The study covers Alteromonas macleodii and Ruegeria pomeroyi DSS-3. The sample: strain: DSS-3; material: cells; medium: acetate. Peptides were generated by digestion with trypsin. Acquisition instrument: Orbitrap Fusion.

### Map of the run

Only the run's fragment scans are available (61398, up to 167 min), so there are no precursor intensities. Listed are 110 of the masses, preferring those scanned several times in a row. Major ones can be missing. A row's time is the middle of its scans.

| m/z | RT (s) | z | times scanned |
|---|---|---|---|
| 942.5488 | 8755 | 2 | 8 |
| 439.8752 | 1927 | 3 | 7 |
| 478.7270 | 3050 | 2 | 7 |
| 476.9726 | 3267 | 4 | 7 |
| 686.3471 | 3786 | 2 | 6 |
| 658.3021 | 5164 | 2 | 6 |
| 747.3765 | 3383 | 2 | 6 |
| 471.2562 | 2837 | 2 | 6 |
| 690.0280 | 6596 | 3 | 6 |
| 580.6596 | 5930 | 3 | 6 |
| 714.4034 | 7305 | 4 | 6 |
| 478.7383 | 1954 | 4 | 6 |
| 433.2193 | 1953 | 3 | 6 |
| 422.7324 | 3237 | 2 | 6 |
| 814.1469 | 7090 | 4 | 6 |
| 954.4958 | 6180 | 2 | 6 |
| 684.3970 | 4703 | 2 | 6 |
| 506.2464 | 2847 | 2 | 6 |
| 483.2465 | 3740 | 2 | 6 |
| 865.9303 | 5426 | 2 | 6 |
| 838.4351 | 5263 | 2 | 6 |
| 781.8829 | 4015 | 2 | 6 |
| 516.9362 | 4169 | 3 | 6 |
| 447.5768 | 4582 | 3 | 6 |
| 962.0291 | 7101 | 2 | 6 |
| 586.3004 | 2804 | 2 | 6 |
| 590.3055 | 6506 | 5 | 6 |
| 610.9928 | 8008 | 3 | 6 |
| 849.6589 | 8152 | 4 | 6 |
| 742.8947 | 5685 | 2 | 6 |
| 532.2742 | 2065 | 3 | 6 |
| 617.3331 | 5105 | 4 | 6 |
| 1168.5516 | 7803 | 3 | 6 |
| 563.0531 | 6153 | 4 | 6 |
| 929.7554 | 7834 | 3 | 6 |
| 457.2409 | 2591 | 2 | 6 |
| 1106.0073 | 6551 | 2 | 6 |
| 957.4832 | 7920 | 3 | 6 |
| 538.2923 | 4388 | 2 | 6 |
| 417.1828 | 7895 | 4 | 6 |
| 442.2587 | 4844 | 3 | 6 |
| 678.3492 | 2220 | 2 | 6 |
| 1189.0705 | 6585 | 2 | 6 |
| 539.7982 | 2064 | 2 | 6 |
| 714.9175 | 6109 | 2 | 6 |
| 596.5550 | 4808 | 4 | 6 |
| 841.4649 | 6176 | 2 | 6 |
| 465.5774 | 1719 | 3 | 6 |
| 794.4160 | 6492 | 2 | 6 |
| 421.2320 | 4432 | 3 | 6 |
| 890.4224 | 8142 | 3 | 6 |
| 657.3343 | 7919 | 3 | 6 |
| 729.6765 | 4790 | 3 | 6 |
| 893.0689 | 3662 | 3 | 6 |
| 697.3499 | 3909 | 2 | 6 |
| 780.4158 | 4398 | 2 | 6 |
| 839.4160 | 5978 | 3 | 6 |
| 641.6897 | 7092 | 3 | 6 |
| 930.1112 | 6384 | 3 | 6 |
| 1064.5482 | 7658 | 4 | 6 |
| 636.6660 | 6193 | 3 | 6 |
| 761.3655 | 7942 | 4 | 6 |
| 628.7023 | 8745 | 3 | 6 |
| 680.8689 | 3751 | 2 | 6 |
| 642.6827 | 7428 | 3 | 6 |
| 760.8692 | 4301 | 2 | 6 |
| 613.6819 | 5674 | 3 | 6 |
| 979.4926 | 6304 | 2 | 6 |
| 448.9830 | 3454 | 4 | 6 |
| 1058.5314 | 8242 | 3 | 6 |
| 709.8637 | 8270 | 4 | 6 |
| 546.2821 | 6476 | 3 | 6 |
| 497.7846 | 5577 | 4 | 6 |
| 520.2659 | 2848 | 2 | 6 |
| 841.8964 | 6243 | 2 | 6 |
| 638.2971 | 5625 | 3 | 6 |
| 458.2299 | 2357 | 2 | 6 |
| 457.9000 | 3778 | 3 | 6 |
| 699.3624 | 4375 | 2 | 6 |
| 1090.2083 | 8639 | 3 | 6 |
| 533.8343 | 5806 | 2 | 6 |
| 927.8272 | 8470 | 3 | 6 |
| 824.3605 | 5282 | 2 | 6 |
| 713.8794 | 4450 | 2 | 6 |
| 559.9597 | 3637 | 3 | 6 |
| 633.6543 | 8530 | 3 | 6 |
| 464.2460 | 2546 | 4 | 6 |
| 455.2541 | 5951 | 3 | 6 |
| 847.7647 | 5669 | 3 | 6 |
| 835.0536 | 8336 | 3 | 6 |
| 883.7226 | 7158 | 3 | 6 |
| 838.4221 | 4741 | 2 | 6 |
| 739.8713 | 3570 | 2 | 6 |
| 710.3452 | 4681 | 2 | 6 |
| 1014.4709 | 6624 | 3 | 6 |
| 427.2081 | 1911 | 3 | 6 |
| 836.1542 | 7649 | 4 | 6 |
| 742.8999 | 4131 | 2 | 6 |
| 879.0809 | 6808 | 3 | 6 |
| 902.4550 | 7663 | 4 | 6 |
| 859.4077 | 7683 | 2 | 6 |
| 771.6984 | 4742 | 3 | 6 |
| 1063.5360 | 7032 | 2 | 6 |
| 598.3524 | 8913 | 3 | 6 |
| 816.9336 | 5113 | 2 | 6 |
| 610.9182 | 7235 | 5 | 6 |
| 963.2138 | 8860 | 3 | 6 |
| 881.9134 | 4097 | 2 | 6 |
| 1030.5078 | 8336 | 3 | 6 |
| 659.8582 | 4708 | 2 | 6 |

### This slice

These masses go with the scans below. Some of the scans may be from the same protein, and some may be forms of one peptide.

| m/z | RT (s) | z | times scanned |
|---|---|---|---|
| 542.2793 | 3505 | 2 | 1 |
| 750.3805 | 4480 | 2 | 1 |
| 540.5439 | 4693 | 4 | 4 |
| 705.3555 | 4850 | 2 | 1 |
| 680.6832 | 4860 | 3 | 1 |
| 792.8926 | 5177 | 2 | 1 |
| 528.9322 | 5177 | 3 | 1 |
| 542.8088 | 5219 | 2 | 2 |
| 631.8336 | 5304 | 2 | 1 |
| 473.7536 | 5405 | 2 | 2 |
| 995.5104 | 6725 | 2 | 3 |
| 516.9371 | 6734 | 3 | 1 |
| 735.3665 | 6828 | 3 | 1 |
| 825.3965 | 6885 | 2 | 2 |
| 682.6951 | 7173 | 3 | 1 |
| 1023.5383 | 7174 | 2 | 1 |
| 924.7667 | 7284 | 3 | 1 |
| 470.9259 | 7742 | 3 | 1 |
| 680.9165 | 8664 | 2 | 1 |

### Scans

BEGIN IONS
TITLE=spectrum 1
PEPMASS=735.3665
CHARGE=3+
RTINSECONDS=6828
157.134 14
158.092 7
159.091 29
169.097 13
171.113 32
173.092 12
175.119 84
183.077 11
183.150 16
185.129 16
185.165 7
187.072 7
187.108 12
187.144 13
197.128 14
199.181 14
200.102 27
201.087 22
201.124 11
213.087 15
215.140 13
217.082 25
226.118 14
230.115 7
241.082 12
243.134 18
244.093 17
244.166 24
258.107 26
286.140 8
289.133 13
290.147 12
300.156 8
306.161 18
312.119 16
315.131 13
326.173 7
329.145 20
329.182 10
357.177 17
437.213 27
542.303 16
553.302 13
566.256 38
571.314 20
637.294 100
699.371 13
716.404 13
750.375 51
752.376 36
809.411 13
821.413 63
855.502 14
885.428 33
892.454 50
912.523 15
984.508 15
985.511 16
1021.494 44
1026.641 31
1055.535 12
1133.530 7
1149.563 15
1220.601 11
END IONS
Leading candidate: VAEGTLQADVAQEAALAEFDR
Estimated probability: 99%
From: ATPase, AFG1 family (SPO3819, Q5LLV2)
Labelled peaks:
  157.134 int(AL-CO)
  158.092 y1-NH3
  171.113 b2
  173.092 int(AE-CO)
  175.119 y1
  183.077 int(AE-H2O)
  185.129 int(AL)
  187.072 int(EG)
  187.144 int(TL-CO)
  197.128 int(TL-H2O)
  200.102 int(QA)
  201.087 int(AE)
  215.140 int(TL)
  230.115 int(QE-CO)
  258.107 int(QE)
  286.140 int(ADV)
  290.147 y2
  300.156 b3
  315.131 int(QAD)
  329.145 int(AQE)
  329.182 a4
  357.177 b4
  437.213 y3
  553.302 b6-H2O
  566.256 y4
  571.314 b6
  637.294 y5
  699.371 b7
  750.375 y6
  821.413 y7
  885.428 b9
  892.454 y8
  984.508 b10
  985.511 b10 13C
  1021.494 y9
  1055.535 b11
  1149.563 y10
  1220.601 y11

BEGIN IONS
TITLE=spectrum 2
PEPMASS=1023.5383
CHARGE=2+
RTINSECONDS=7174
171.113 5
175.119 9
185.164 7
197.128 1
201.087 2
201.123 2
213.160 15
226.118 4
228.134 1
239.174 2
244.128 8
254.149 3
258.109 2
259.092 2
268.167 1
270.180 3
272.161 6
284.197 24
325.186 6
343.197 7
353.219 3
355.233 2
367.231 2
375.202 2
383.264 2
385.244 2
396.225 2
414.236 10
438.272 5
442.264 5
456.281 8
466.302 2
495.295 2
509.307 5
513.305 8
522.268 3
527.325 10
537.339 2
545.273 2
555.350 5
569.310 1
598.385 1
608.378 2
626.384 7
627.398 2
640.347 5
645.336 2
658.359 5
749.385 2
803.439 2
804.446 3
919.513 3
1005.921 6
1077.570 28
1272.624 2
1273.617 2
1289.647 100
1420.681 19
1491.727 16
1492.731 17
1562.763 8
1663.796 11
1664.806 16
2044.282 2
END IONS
Leading candidate: IVAVTAAMPDGTGLNLFAER
Estimated probability: 99%
From: 1-deoxy-D-xylulose-5-phosphate synthase (dxs, Q5LX42)
Labelled peaks:
  171.113 int(VA)
  175.119 y1
  185.164 a2
  201.087 int(AE)
  201.123 int(VT)
  213.160 b2
  226.118 int(TAA-H2O)
  228.134 int(LN)
  244.128 int(TAA)
  254.149 int(AVT-H2O)
  270.180 int(VAV)
  272.161 int(AVT)
  284.197 b3
  343.197 int(AVTA)
  375.202 y3
  383.264 b4
  466.302 b5-H2O
  522.268 y4
  537.339 b6-H2O
  555.350 b6
  608.378 b7-H2O
  626.384 b7
  645.336 y12(2+)
  749.385 y6
  919.513 y8
  1077.570 y10
  1272.624 y12-NH3
  1273.617 y12-NH3 13C
  1289.647 y12
  1420.681 y13
  1491.727 y14
  1492.731 y14 13C
  1562.763 y15
  1663.796 y16
  1664.806 y16 13C

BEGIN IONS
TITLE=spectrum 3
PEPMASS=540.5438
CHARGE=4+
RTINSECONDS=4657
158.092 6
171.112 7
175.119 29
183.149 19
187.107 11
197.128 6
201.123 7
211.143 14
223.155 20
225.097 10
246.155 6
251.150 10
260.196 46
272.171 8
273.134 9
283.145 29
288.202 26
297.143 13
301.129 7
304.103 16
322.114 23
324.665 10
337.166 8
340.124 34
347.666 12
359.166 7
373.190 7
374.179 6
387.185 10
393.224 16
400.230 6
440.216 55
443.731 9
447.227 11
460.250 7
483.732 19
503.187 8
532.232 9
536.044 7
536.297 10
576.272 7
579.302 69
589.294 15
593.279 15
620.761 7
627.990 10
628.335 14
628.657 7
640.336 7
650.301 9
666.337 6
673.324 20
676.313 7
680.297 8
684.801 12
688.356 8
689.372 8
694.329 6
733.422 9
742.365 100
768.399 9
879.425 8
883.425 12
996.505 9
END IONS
Leading candidate: SDRPHTPLLDQVTRPADLK
Estimated probability: 60%
Alternatives: something else - 40%
From: 1-deoxy-D-xylulose-5-phosphate synthase (dxs, Q5LX42), if the peptide is right
Labelled peaks:
  260.196 y2
  297.143 b5(2+)
  347.666 b6(2+)
  359.166 b3
  387.185 b7-H2O(2+)
  443.731 b8-H2O(2+)
  536.044 precursor-H2O(4+)
  536.297 precursor-H2O(4+) 13C
  593.279 b5
  676.313 b6-H2O
  694.329 b6
  733.422 y13(2+)
Likely also present: DSHYWFAR (2+, m/z 541.25): y1 175.119, y2 246.155, b3 340.124, y3 393.224, b4 503.187, y4 579.302, y5 742.365, y6 879.425

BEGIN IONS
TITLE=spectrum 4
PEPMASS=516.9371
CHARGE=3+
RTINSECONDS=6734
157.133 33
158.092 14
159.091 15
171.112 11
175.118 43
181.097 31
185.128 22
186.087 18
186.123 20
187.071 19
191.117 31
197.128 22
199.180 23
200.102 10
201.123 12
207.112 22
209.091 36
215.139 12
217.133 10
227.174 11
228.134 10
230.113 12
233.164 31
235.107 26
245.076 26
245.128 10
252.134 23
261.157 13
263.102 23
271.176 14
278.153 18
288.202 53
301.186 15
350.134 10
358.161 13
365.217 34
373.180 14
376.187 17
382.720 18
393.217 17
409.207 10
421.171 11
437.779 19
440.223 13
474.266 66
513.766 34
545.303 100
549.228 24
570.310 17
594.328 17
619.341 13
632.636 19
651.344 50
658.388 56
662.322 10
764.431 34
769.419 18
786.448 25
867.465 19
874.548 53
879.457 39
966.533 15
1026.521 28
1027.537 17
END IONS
Leading candidate: FSDAQLTQLAGELR
Estimated probability: 99%
From: 1-deoxy-D-xylulose-5-phosphate synthase (dxs, Q5LX42)
Labelled peaks:
  158.092 y1-NH3
  175.118 y1
  207.112 a2
  235.107 b2
  271.176 y2-NH3
  288.202 y2
  350.134 b3
  421.171 b4
  474.266 y4
  545.303 y5
  549.228 b5
  658.388 y6
  769.419 y7-NH3
  786.448 y7

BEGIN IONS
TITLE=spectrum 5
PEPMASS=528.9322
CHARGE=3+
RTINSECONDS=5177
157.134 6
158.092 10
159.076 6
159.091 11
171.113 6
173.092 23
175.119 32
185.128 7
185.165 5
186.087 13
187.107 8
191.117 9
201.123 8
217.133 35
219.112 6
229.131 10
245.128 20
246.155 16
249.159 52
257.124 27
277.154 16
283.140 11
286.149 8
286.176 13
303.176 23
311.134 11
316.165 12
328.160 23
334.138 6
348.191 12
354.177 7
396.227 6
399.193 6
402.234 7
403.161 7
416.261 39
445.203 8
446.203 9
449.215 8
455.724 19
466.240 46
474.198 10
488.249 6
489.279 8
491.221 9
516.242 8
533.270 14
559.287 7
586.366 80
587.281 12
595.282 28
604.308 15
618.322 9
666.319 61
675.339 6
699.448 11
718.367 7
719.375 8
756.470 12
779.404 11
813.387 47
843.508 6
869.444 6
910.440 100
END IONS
Leading candidate: YIAANAAPFAEYGAR
Estimated probability: 99%
From: DUF1330 domain-containing protein (SPO1310a, V5UZ10)
Labelled peaks:
  157.134 int(IA-CO)
  158.092 y1-NH3
  175.119 y1
  185.128 int(IA)
  186.087 int(AN)
  191.117 int(FA-CO)
  217.133 int(PF-CO)
  219.112 int(FA)
  229.131 y2-NH3
  245.128 int(PF)
  246.155 y2
  249.159 a2
  257.124 int(AAN)
  277.154 b2
  286.149 y3-NH3
  303.176 y3
  316.165 int(APF)
  328.160 int(AANA)
  348.191 b3
  354.177 int(NAAP)
  449.215 y4-NH3
  455.724 y8(2+)
  466.240 y4
  516.242 b5-NH3
  533.270 b5
  587.281 b6-NH3
  595.282 y5
  604.308 b6
  666.319 y6
  675.339 b7
  813.387 y7
  910.440 y8

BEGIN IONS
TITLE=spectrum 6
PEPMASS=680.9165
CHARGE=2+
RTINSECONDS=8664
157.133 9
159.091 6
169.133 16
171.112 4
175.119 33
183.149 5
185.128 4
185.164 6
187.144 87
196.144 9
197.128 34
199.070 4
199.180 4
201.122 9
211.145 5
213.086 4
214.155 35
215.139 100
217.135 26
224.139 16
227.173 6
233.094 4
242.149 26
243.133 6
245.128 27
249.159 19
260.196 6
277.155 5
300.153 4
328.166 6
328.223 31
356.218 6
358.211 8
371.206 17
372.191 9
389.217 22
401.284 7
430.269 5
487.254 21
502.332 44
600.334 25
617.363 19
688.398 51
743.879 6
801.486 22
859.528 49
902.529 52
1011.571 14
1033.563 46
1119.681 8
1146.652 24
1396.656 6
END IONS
Leading candidate: QLFLPFIELIK
Estimated probability: 99%
From: ATPase, AFG1 family (SPO3819, Q5LLV2)
Labelled peaks:
  214.155 a2
  224.139 b2-H2O
  242.149 b2
  260.196 y2
  356.218 int(IEL)
  358.211 int(FLP)
  371.206 b3-H2O
  372.191 b3-NH3
  389.217 b3
  430.269 y7(2+)
  487.254 int(PFIE)
  859.528 y7
  1119.681 y9
Likely also present: TLLMTIADTILR (2+, m/z 680.89): y1 175.119, b2 215.139, b3 328.223, y3 401.284, y4 502.332, y5 617.363, y6 688.398, y7 801.486, y8 902.529, y9 1033.563, y10 1146.652

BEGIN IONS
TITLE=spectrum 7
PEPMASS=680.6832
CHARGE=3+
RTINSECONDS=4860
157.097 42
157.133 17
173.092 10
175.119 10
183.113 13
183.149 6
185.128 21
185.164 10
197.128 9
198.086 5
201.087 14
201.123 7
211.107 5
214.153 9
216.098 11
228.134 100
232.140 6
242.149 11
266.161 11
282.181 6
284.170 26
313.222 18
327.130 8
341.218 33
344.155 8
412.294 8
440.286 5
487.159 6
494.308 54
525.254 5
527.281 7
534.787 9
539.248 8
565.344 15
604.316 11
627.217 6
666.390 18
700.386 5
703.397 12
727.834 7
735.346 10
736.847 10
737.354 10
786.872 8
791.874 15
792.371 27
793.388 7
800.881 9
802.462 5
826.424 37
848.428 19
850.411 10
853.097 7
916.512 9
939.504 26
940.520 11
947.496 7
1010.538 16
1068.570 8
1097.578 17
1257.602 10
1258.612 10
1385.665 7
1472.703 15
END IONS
Leading candidate: GVALVQSGAC(+57.02)SALC(+57.02)TAPIHK
Estimated probability: 99%
From: 4-hydroxythreonine-4-phosphate dehydrogenase (pdxA-1, Q5LQN1)
Labelled peaks:
  157.097 b2
  157.133 int(AL-CO)
  173.092 int(TA)
  185.128 int(AL)
  198.086 int(QS-H2O)
  216.098 int(QS)
  228.134 b3
  266.161 y2-H2O
  282.181 int(API)
  284.170 y2
  313.222 a4
  341.218 b4
  344.155 int(QSGA)
  412.294 a5
  440.286 b5
  494.308 y4
  565.344 y5
  666.390 y6
  736.847 y14(2+)
  737.354 y14(2+) 13C
  791.874 y15-H2O(2+)
  792.371 y15-NH3(2+)
  800.881 y15(2+)
  826.424 y7
  850.411 y16(2+)
  939.504 y8
  1010.538 y9
  1097.578 y10
  1257.602 y11
  1258.612 y11 13C
  1385.665 y13
  1472.703 y14

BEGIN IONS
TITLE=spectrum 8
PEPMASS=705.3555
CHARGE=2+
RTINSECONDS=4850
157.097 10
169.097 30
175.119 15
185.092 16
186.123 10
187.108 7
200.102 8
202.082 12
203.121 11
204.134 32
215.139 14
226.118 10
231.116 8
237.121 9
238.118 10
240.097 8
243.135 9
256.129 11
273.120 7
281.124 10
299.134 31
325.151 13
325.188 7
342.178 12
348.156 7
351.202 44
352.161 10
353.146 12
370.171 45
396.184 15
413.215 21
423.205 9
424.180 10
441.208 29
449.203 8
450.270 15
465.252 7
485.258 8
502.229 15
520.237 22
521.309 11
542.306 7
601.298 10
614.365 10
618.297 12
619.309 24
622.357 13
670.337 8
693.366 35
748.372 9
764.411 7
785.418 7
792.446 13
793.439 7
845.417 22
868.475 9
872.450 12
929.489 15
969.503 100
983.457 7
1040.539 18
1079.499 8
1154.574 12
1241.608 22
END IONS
Leading candidate: APSNAPSYTAVFGK
Estimated probability: 99%
From: 1-deoxy-D-xylulose-5-phosphate synthase (dxs, Q5LX42)
Labelled peaks:
  157.097 int(PS-CO)
  169.097 b2
  185.092 int(PS)
  186.123 y2-H2O
  187.108 y2-NH3
  202.082 int(SN)
  204.134 y2
  238.118 b3-H2O
  256.129 b3
  273.120 int(SNA)
  281.124 int(PSN-H2O)
  299.134 int(PSN)
  342.178 a4
  348.156 int(PSY)
  351.202 y3
  352.161 b4-H2O
  353.146 b4-NH3
  370.171 b4
  413.215 a5
  424.180 b5-NH3
  441.208 b5
  449.203 int(PSYT)
  450.270 y4
  485.258 y9(2+)
  520.237 int(PSYTA)
  521.309 y5
  619.309 int(PSYTAV)
  622.357 y6
  785.418 y7
  872.450 y8
  969.503 y9
  1040.539 y10
  1154.574 y11
  1241.608 y12

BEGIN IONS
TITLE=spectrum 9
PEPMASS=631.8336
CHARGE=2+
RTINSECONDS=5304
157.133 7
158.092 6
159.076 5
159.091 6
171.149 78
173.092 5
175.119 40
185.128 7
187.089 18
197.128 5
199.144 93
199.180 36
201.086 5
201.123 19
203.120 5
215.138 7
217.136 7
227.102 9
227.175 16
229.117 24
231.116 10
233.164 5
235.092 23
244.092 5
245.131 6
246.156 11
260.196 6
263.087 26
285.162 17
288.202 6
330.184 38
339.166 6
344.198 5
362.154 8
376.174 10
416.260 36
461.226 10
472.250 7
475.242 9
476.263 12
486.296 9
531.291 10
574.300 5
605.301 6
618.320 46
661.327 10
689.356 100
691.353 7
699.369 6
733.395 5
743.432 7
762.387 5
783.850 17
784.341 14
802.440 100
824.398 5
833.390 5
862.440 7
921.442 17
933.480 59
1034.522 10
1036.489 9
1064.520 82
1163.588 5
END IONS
Leading candidate: VVMMLASDQLR
Estimated probability: 99%
From: 4-hydroxythreonine-4-phosphate dehydrogenase (pdxA-1, Q5LQN1)
Labelled peaks:
  157.133 int(LA-CO)
  158.092 y1-NH3
  159.076 int(AS)
  171.149 a2
  175.119 y1
  185.128 int(LA)
  199.144 b2
  203.120 int(VM-CO)
  217.136 int(ML-CO)
  231.116 int(VM)
  235.092 int(MM-CO)
  244.092 int(DQ)
  245.131 int(ML)
  263.087 int(MM)
  288.202 y2
  330.184 b3
  362.154 int(VMM)
  376.174 int(MML)
  416.260 y3
  461.226 b4
  475.242 int(VMML)
  531.291 y4
  618.320 y5
  689.356 y6
  802.440 y7
  933.480 y8
  1064.520 y9
  1163.588 y10

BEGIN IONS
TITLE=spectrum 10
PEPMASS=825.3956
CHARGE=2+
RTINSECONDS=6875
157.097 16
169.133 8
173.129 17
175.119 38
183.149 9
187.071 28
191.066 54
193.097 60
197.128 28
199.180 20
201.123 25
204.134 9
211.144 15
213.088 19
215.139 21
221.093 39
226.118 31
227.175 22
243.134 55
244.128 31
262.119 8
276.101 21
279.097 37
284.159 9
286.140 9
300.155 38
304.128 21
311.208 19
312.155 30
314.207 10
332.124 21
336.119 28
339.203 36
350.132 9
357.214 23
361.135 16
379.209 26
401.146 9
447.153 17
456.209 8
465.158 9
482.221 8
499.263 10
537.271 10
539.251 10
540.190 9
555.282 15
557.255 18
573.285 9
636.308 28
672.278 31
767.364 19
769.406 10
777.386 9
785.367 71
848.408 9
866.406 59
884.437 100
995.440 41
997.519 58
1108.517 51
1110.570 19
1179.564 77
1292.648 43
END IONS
Leading candidate: DPVSTGDLVIIEGYDG
Estimated probability: 99%
From: DUF1330 domain-containing protein (SPO1310a, V5UZ10)
Labelled peaks:
  191.066 y2
  213.088 b2
  284.159 a3
  286.140 int(GDL)
  300.155 int(IEG)
  312.155 b3
  332.124 int(EGY-H2O)
  336.119 y3-H2O
  350.132 int(EGY)
  361.135 int(STGD)
  465.158 int(EGYD)
  482.221 b5-H2O
  539.251 b6-H2O
  540.190 y5
  557.255 b6
  672.278 b7
  767.364 b8-H2O
  785.367 b8
  884.437 b9
  997.519 b10
Likely also present: GVSLIALETEGAEGFR (2+, m/z 824.93): b2 157.097, y1 175.119, b3 244.128, b4 357.214, y3 379.209, y6 636.308, y9 995.440, y11 1179.564, y12 1292.648

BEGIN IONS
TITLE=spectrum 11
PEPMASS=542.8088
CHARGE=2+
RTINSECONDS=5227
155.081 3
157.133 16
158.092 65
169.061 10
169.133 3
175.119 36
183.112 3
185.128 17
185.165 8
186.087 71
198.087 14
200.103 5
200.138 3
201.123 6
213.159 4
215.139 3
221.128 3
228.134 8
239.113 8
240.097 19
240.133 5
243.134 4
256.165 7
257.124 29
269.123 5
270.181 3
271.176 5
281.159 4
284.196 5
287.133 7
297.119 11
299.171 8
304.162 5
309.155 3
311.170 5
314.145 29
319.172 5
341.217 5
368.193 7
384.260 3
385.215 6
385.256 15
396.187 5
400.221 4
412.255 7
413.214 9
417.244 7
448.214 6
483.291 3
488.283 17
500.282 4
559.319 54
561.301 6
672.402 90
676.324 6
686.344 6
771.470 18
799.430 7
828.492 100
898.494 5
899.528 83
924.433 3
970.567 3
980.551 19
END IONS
Leading candidate: NAAGVIAAIER
Estimated probability: 99%
From: 4-hydroxythreonine-4-phosphate dehydrogenase (pdxA-1, Q5LQN1)
Labelled peaks:
  157.133 int(IA-CO)
  158.092 a2
  169.061 b2-NH3
  175.119 y1
  185.128 int(IA)
  185.165 int(VI-CO)
  186.087 b2
  200.103 int(AAG)
  213.159 int(VI)
  215.139 int(IE-CO)
  228.134 int(AGV)
  239.113 b3-H2O
  240.097 b3-NH3
  243.134 int(IE)
  256.165 int(IAA)
  257.124 b3
  270.181 int(GVI)
  284.196 int(VIA)
  287.133 y2-NH3
  297.119 b4-NH3
  299.171 int(AAGV)
  304.162 y2
  314.145 b4
  341.217 int(AGVI)
  396.187 b5-NH3
  400.221 y3-NH3
  413.214 b5
  417.244 y3
  488.283 y4
  559.319 y5
  672.402 y6
  771.470 y7
  828.492 y8
  899.528 y9
  970.567 y10

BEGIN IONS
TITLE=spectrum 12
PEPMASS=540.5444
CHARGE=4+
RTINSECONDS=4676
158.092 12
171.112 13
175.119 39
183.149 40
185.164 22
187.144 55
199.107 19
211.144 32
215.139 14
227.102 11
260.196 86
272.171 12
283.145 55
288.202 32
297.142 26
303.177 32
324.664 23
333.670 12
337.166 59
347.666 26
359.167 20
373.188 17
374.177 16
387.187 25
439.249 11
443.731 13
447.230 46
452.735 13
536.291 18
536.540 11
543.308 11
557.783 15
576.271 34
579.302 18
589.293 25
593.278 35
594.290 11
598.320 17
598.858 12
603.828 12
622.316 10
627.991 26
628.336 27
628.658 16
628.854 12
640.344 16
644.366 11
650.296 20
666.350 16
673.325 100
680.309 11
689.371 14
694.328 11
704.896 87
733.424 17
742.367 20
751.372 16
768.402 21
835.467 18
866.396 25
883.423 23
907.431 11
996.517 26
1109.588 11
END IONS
Leading candidate: SDRPHTPLLDQVTRPADLK
Estimated probability: 90%
From: 1-deoxy-D-xylulose-5-phosphate synthase (dxs, Q5LX42)
Labelled peaks:
  260.196 y2
  297.142 b5(2+)
  347.666 b6(2+)
  359.167 b3
  387.187 b7-H2O(2+)
  443.731 b8-H2O(2+)
  452.735 b8(2+)
  536.291 precursor-NH3(4+)
  536.540 precursor-NH3(4+) 13C
  543.308 y5
  557.783 b10-H2O(2+)
  593.278 b5
  694.328 b6
  733.424 y13(2+)
Likely also present: VAVEQALAYPEGSAGR (3+, m/z 539.95): b2 171.112, y1 175.119, y3 303.177, y5 447.230, y6 576.271, b6 598.320, y7 673.325, y9 907.431

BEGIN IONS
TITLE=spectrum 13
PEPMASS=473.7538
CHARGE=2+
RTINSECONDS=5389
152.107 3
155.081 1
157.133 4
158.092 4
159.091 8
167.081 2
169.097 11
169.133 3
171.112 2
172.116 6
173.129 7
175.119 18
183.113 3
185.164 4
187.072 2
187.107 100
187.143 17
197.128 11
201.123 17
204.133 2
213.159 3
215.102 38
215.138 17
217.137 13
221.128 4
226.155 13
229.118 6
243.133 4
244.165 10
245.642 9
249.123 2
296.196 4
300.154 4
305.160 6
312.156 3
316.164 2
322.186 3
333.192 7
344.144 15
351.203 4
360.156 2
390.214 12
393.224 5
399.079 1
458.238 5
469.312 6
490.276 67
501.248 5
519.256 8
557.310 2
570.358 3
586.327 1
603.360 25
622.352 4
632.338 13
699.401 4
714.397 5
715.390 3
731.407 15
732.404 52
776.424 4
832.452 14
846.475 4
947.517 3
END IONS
Leading candidate: DVELPAFR
Estimated probability: 99%
From: ATPase, AFG1 family (SPO3819, Q5LLV2)
Labelled peaks:
  158.092 y1-NH3
  169.097 int(PA)
  175.119 y1
  187.107 a2
  201.123 int(VE-CO)
  215.102 b2
  229.118 int(VE)
  243.133 int(EL)
  245.642 y4(2+)
  305.160 y2-NH3
  316.164 int(PAF)
  322.186 y2
  344.144 b3
  393.224 y3
  490.276 y4
  603.360 y5
  714.397 y6-H2O
  732.404 y6
Likely also present: ITVLEGWK (2+, m/z 473.27): b2 215.138, y2 333.192, y3 390.214, y4 519.256, y5 632.338, y6 731.407, y7 832.452

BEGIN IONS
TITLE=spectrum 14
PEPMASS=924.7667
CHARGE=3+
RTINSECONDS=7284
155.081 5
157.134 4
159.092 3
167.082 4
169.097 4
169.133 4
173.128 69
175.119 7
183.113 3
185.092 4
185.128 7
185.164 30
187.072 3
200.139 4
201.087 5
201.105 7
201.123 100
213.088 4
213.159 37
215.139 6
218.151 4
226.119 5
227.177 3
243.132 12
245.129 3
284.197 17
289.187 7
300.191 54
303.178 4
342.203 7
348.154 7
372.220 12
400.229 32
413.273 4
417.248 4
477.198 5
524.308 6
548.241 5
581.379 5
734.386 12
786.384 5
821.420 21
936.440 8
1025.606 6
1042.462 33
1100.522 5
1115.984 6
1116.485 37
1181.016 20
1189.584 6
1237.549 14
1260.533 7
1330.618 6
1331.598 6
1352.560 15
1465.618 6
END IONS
Leading candidate: TVVIEFPSYEAALAC(+57.02)YDSPGYQAAK with a sodium ion in place of a proton (+21.982 Da); the site is not settled
Estimated probability: 90%
From: DUF1330 domain-containing protein (SPO1310a, V5UZ10)
Labelled peaks:
  155.081 int(PG)
  157.134 int(AL-CO)
  167.082 int(PS-H2O)
  173.128 a2
  183.113 b2-H2O
  185.092 int(PS)
  185.128 int(AL)
  185.164 int(VI-CO)
  200.139 y2-H2O
  201.087 int(EA)
  201.123 b2
  213.159 int(VI)
  215.139 int(IE-CO)
  218.151 y2
  243.132 int(IE)
  245.129 int(FP)
  289.187 y3
  300.191 b3
  342.203 int(VIE)
  348.154 int(PSY)
  413.273 b4
  417.248 y4
  477.198 int(PSYE)
  524.308 b5-H2O
  734.386 y7
  821.420 y8
  1042.462 y19(2+)
  1115.984 y20(2+)
  1352.560 y12
  1465.618 y13

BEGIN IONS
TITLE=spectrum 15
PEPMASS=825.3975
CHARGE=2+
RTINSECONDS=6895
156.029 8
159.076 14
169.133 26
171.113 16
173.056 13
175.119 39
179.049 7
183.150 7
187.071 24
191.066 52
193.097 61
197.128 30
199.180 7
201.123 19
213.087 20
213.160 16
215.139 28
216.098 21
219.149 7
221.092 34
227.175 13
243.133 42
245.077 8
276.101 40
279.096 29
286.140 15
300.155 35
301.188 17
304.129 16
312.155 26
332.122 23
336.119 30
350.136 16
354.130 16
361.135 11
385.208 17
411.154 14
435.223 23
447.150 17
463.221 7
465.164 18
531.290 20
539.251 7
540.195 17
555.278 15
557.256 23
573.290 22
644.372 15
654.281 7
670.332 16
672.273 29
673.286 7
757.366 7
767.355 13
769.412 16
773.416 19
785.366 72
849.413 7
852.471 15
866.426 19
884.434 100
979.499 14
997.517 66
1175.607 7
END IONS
Same precursor as scan 10 and at about the same time. Recurring here: that scan's b2, b3, b6, b8, b9, b10, y2 and y5.
Leading candidate: DPVSTGDLVIIEGYDG
Estimated probability: 99%
From: DUF1330 domain-containing protein (SPO1310a, V5UZ10)
Labelled peaks:
  173.056 y2-H2O
  191.066 y2
  213.087 b2
  286.140 int(GDL)
  300.155 int(IEG)
  312.155 b3
  332.122 int(EGY-H2O)
  336.119 y3-H2O
  350.136 int(EGY)
  354.130 y3
  361.135 int(STGD)
  385.208 int(PVST)
  411.154 y4
  463.221 int(IEGY)
  465.164 int(EGYD)
  539.251 b6-H2O
  540.195 y5
  557.256 b6
  767.355 b8-H2O
  785.366 b8
  866.426 b9-H2O
  884.434 b9
  979.499 b10-H2O
  997.517 b10

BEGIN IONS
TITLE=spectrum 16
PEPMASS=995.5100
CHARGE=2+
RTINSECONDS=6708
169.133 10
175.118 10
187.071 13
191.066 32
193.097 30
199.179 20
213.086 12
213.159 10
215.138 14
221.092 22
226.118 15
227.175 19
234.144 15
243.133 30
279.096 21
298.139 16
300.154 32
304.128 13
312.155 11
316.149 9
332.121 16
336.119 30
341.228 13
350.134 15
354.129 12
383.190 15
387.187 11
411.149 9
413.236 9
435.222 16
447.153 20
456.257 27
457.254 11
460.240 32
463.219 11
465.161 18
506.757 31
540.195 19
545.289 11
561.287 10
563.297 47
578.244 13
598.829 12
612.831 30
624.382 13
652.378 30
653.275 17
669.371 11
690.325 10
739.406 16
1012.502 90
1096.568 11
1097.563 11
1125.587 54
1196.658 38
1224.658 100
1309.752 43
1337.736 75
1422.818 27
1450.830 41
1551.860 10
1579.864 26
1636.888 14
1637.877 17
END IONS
Relative to scan 15, the neutral mass is about 340.22 Da heavier. The peaks in common include scan 15's y2, y3, y4 and y5. Shifted by that mass: scan 15's b3 to 652.378 (b6 here), b8 to 1125.587 (b11 here), b9 to 1224.658 (b12 here), b10 to 1337.736 (b13 here).
Leading candidate: ALRDPVSTGDLVIIEGYDG
Estimated probability: 99%
From: DUF1330 domain-containing protein (SPO1310a, V5UZ10)
Labelled peaks:
  187.071 int(EG)
  191.066 y2
  193.097 int(GY-CO)
  199.179 int(II-CO)
  213.086 int(DP)
  213.159 int(LV)
  215.138 int(IE-CO)
  221.092 int(GY)
  227.175 int(II)
  243.133 int(IE)
  279.096 int(YD)
  300.154 int(IEG)
  312.155 int(DPV)
  332.121 int(EGY-H2O)
  336.119 y3-H2O
  341.228 b3
  350.134 int(EGY)
  354.129 y3
  387.187 int(TGDL)
  411.149 y4
  413.236 int(IIEG)
  456.257 b4
  463.219 int(IEGY)
  465.161 int(EGYD)
  506.757 b10(2+)
  540.195 y5
  563.297 b11(2+)
  612.831 b12(2+)
  624.382 a6
  652.378 b6
  653.275 y6
  669.371 b13(2+)
  739.406 b7
  1012.502 b10
  1125.587 b11
  1196.658 a12
  1224.658 b12
  1337.736 b13
  1422.818 a14
  1450.830 b14
  1551.860 a15
  1579.864 b15
  1636.888 b16
  1637.877 b16 13C

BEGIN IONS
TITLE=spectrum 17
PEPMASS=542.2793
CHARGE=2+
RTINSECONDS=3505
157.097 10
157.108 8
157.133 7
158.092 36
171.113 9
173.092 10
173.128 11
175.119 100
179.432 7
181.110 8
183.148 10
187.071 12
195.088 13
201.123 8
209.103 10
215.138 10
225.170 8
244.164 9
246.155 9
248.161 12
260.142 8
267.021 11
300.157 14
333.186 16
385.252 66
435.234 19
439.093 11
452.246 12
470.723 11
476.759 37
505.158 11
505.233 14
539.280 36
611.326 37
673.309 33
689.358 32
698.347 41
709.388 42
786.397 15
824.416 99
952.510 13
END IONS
Leading candidate: MKDGLSGFTK
Estimated probability: 99%
From: 1-deoxy-D-xylulose-5-phosphate synthase (dxs, Q5LX42)
Labelled peaks:
  248.161 y2
  260.142 b2
  452.246 y4
  476.759 y9(2+)
  539.280 y5
  709.388 y7
  824.416 y8
  952.510 y9

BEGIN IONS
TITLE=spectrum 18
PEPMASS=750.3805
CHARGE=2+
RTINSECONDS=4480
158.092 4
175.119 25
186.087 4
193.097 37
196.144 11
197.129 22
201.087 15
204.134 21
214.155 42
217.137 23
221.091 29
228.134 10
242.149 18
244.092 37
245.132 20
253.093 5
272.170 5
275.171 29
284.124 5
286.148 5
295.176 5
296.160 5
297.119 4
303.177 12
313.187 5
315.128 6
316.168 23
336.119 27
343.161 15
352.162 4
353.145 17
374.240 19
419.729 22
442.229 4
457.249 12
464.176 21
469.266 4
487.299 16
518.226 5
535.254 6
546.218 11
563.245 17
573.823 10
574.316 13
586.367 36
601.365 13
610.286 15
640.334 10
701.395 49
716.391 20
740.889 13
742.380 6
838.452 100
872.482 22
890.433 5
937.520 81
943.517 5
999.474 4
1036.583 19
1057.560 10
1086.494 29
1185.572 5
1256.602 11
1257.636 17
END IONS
Leading candidate: GYDQVVHDVAIQR
Estimated probability: 99%
From: 1-deoxy-D-xylulose-5-phosphate synthase (dxs, Q5LX42)
Labelled peaks:
  158.092 y1-NH3
  175.119 y1
  193.097 a2
  221.091 b2
  228.134 int(QV)
  244.092 int(DQ)
  253.093 int(HD)
  286.148 y2-NH3
  303.177 y2
  336.119 b3
  343.161 int(DQV)
  352.162 int(VHD)
  419.729 y7(2+)
  464.176 b4
  469.266 y8(2+)
  487.299 y4
  535.254 a5
  546.218 b5-NH3
  563.245 b5
  573.823 y10-H2O(2+)
  574.316 y10-NH3(2+)
  586.367 y5
  701.395 y6
  838.452 y7
  937.520 y8
  1036.583 y9
Likely also present: QIAENAGVDGAVVAGK (2+, m/z 749.89): y2 204.134, b2 242.149, y3 275.171, b3 313.187, y4 374.240, b4 442.229, y7 601.365, y8 716.391, y10 872.482, y11 943.517, y12 1057.560, y14 1257.636

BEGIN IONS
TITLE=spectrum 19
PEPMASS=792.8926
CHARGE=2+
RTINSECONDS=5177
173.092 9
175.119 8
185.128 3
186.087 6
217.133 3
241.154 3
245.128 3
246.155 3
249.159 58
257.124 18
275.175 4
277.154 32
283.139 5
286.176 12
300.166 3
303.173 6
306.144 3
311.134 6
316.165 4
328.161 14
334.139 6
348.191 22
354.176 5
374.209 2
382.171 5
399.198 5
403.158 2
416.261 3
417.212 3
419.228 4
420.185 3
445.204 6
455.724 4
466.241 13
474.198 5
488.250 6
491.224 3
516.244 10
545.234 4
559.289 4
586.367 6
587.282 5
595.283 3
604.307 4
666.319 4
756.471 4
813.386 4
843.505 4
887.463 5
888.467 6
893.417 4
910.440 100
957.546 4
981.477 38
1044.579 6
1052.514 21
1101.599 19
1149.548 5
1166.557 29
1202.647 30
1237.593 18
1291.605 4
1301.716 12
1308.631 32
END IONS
Same neutral mass as scan 5, at another charge and at about the same time. Shared peaks include that scan's y1, y2, y4, y5, y6, y7, y8 and y8(2+).
Leading candidate: YIAANAAPFAEYGAR
Estimated probability: 99%
From: DUF1330 domain-containing protein (SPO1310a, V5UZ10)
Labelled peaks:
  175.119 y1
  185.128 int(IA)
  186.087 int(AN)
  217.133 int(PF-CO)
  245.128 int(PF)
  246.155 y2
  249.159 a2
  257.124 int(AAN)
  277.154 b2
  316.165 int(APF)
  328.161 int(AANA)
  348.191 b3
  354.176 int(NAAP)
  419.228 b4
  445.204 int(PFAE)
  455.724 y8(2+)
  466.241 y4
  516.244 b5-NH3
  587.282 b6-NH3
  595.283 y5
  604.307 b6
  666.319 y6
  813.386 y7
  893.417 y8-NH3
  910.440 y8
  981.477 y9
  1052.514 y10
  1166.557 y11
  1237.593 y12
  1291.605 y13-NH3
  1308.631 y13

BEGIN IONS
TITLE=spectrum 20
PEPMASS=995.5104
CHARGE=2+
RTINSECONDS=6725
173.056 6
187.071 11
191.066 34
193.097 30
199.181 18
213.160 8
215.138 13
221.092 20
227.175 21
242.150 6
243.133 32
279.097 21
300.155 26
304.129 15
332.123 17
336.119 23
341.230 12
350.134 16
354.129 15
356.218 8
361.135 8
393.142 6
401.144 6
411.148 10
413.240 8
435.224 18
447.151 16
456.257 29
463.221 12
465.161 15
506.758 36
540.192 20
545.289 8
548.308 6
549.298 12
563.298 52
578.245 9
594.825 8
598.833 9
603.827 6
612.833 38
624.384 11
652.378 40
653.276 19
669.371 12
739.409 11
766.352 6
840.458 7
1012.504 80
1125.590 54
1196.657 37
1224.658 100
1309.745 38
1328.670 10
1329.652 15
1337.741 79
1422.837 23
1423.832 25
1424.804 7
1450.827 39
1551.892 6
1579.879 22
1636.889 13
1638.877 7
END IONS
The same precursor as scan 16 and at about the same time. Recurring here: scan 16's b14, b15, b16, y2, y3, y4, y5 and y6.
Leading candidate: ALRDPVSTGDLVIIEGYDG
Estimated probability: 99%
From: DUF1330 domain-containing protein (SPO1310a, V5UZ10)
Labelled peaks:
  173.056 y2-H2O
  187.071 int(EG)
  191.066 y2
  193.097 int(GY-CO)
  199.181 int(II-CO)
  213.160 int(LV)
  215.138 int(IE-CO)
  221.092 int(GY)
  227.175 int(II)
  243.133 int(IE)
  279.097 int(YD)
  300.155 int(IEG)
  332.123 int(EGY-H2O)
  336.119 y3-H2O
  341.230 b3
  350.134 int(EGY)
  354.129 y3
  356.218 int(IIE)
  361.135 int(STGD)
  393.142 y4-H2O
  411.148 y4
  413.240 int(IIEG)
  456.257 b4
  463.221 int(IEGY)
  465.161 int(EGYD)
  506.758 b10(2+)
  540.192 y5
  563.298 b11(2+)
  603.827 b12-H2O(2+)
  612.833 b12(2+)
  624.384 a6
  652.378 b6
  653.276 y6
  669.371 b13(2+)
  739.409 b7
  840.458 b8
  1012.504 b10
  1125.590 b11
  1196.657 a12
  1224.658 b12
  1309.745 a13
  1337.741 b13
  1422.837 a14
  1423.832 a14 13C
  1450.827 b14
  1579.879 b15
  1636.889 b16

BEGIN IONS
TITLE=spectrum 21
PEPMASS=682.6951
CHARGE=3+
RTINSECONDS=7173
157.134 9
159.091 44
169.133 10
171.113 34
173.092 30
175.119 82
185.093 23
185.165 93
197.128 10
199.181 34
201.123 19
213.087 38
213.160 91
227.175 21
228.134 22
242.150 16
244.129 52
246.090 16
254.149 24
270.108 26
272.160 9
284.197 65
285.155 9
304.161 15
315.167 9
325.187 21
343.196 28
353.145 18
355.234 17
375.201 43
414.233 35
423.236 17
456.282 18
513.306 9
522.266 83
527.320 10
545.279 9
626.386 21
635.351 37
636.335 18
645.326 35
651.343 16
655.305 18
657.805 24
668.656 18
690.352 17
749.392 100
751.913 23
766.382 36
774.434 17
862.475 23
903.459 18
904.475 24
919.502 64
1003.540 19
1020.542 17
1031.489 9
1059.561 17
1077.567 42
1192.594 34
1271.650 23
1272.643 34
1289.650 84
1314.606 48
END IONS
The same neutral mass as scan 2, in a different charge state and at about the same time. The peaks in common include that scan's y1, y3, y4, y6, y8, y10, y12 and y12(2+).
Leading candidate: IVAVTAAMPDGTGLNLFAER
Estimated probability: 99%
From: 1-deoxy-D-xylulose-5-phosphate synthase (dxs, Q5LX42)
Labelled peaks:
  171.113 int(VA)
  173.092 int(TA)
  175.119 y1
  185.093 int(PD-CO)
  185.165 a2
  201.123 int(VT)
  213.087 int(PD)
  213.160 b2
  228.134 int(LN)
  244.129 int(TAA)
  254.149 int(AVT-H2O)
  270.108 int(PDG)
  272.160 int(AVT)
  284.197 b3
  285.155 int(GLN)
  304.161 y2
  343.196 int(AVTA)
  375.201 y3
  522.266 y4
  626.386 b7
  635.351 y5
  645.326 y12(2+)
  749.392 y6
  862.475 y7
  919.502 y8
  1020.542 y9
  1059.561 y10-H2O
  1077.567 y10
  1192.594 y11
  1289.650 y12

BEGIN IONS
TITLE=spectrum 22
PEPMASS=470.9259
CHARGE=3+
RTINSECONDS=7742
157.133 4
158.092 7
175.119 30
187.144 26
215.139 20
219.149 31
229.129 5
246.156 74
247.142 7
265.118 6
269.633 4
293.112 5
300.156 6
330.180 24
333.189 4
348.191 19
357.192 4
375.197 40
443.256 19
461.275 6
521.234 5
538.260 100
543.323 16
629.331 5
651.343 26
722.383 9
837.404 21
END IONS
Leading candidate: FVTLIDALYEAR
Estimated probability: 99%
From: ATPase, AFG1 family (SPO3819, Q5LLV2)
Labelled peaks:
  158.092 y1-NH3
  175.119 y1
  187.144 int(TL-CO)
  215.139 int(TL)
  219.149 a2
  229.129 y2-NH3
  246.156 y2
  247.142 b2
  265.118 int(YE-CO)
  269.633 y4(2+)
  293.112 int(YE)
  300.156 int(IDA)
  330.180 b3-H2O
  348.191 b3
  357.192 y3-H2O
  375.197 y3
  461.275 b4
  521.234 y4-NH3
  538.260 y4
  651.343 y5
  722.383 y6
  837.404 y7

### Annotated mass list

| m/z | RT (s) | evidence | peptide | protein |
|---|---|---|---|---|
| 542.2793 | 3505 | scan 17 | MKDGLSGFTK | dxs |
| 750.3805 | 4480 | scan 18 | GYDQVVHDVAIQR | dxs |
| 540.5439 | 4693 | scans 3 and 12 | SDRPHTPLLDQVTRPADLK | dxs |
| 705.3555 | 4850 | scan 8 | APSNAPSYTAVFGK | dxs |
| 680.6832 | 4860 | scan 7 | GVALVQSGAC(+57.02)SALC(+57.02)TAPIHK | pdxA-1 |
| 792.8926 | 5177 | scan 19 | YIAANAAPFAEYGAR | DUF1330 domain-containing protein (V5UZ10) |
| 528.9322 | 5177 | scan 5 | YIAANAAPFAEYGAR | DUF1330 domain-containing protein (V5UZ10) |
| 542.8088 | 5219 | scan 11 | NAAGVIAAIER | pdxA-1 |
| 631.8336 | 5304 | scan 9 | VVMMLASDQLR | pdxA-1 |
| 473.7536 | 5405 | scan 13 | DVELPAFR | ATPase, AFG1 family (Q5LLV2) |
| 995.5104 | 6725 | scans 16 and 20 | ALRDPVSTGDLVIIEGYDG | DUF1330 domain-containing protein (V5UZ10) |
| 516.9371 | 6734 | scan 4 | FSDAQLTQLAGELR | dxs |
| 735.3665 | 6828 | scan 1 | VAEGTLQADVAQEAALAEFDR | ATPase, AFG1 family (Q5LLV2) |
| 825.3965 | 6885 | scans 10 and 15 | DPVSTGDLVIIEGYDG | DUF1330 domain-containing protein (V5UZ10) |
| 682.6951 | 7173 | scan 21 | IVAVTAAMPDGTGLNLFAER | dxs |
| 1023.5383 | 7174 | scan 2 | IVAVTAAMPDGTGLNLFAER | dxs |
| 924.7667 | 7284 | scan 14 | TVVIEFPSYEAALAC(+57.02)YDSPGYQAAK with a sodium ion in place of a proton (+21.982 Da) (unlocalised) | DUF1330 domain-containing protein (V5UZ10) |
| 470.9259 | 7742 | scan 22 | FVTLIDALYEAR | ATPase, AFG1 family (Q5LLV2) |
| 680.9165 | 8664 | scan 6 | QLFLPFIELIK | ATPase, AFG1 family (Q5LLV2) |

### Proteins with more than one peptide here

- Scans 1, 6, 13 and 22: 4 peptides of ATPase, AFG1 family (SPO3819, Q5LLV2). These scans cover residues 12-32, 174-184, 244-251 and 301-312 of its 353 residues.
- Scans 2, 4, 8, 12, 17, 18 and 21: 6 peptides of 1-deoxy-D-xylulose-5-phosphate synthase (dxs, Q5LX42). These scans cover residues 2-20, 22-35, 99-108, 319-332, 344-363 and 404-416 of its 642 residues. Scan 3 may belong here too.
- Scans 5, 10, 14, 15, 16, 19 and 20: 4 peptides of DUF1330 domain-containing protein (SPO1310a, V5UZ10). These scans cover residues 21-35 and 54-97 of its 97 residues.
- Scans 7, 9 and 11: 3 peptides of 4-hydroxythreonine-4-phosphate dehydrogenase (pdxA-1, Q5LQN1). These scans cover residues 84-114 and 141-151 of its 319 residues.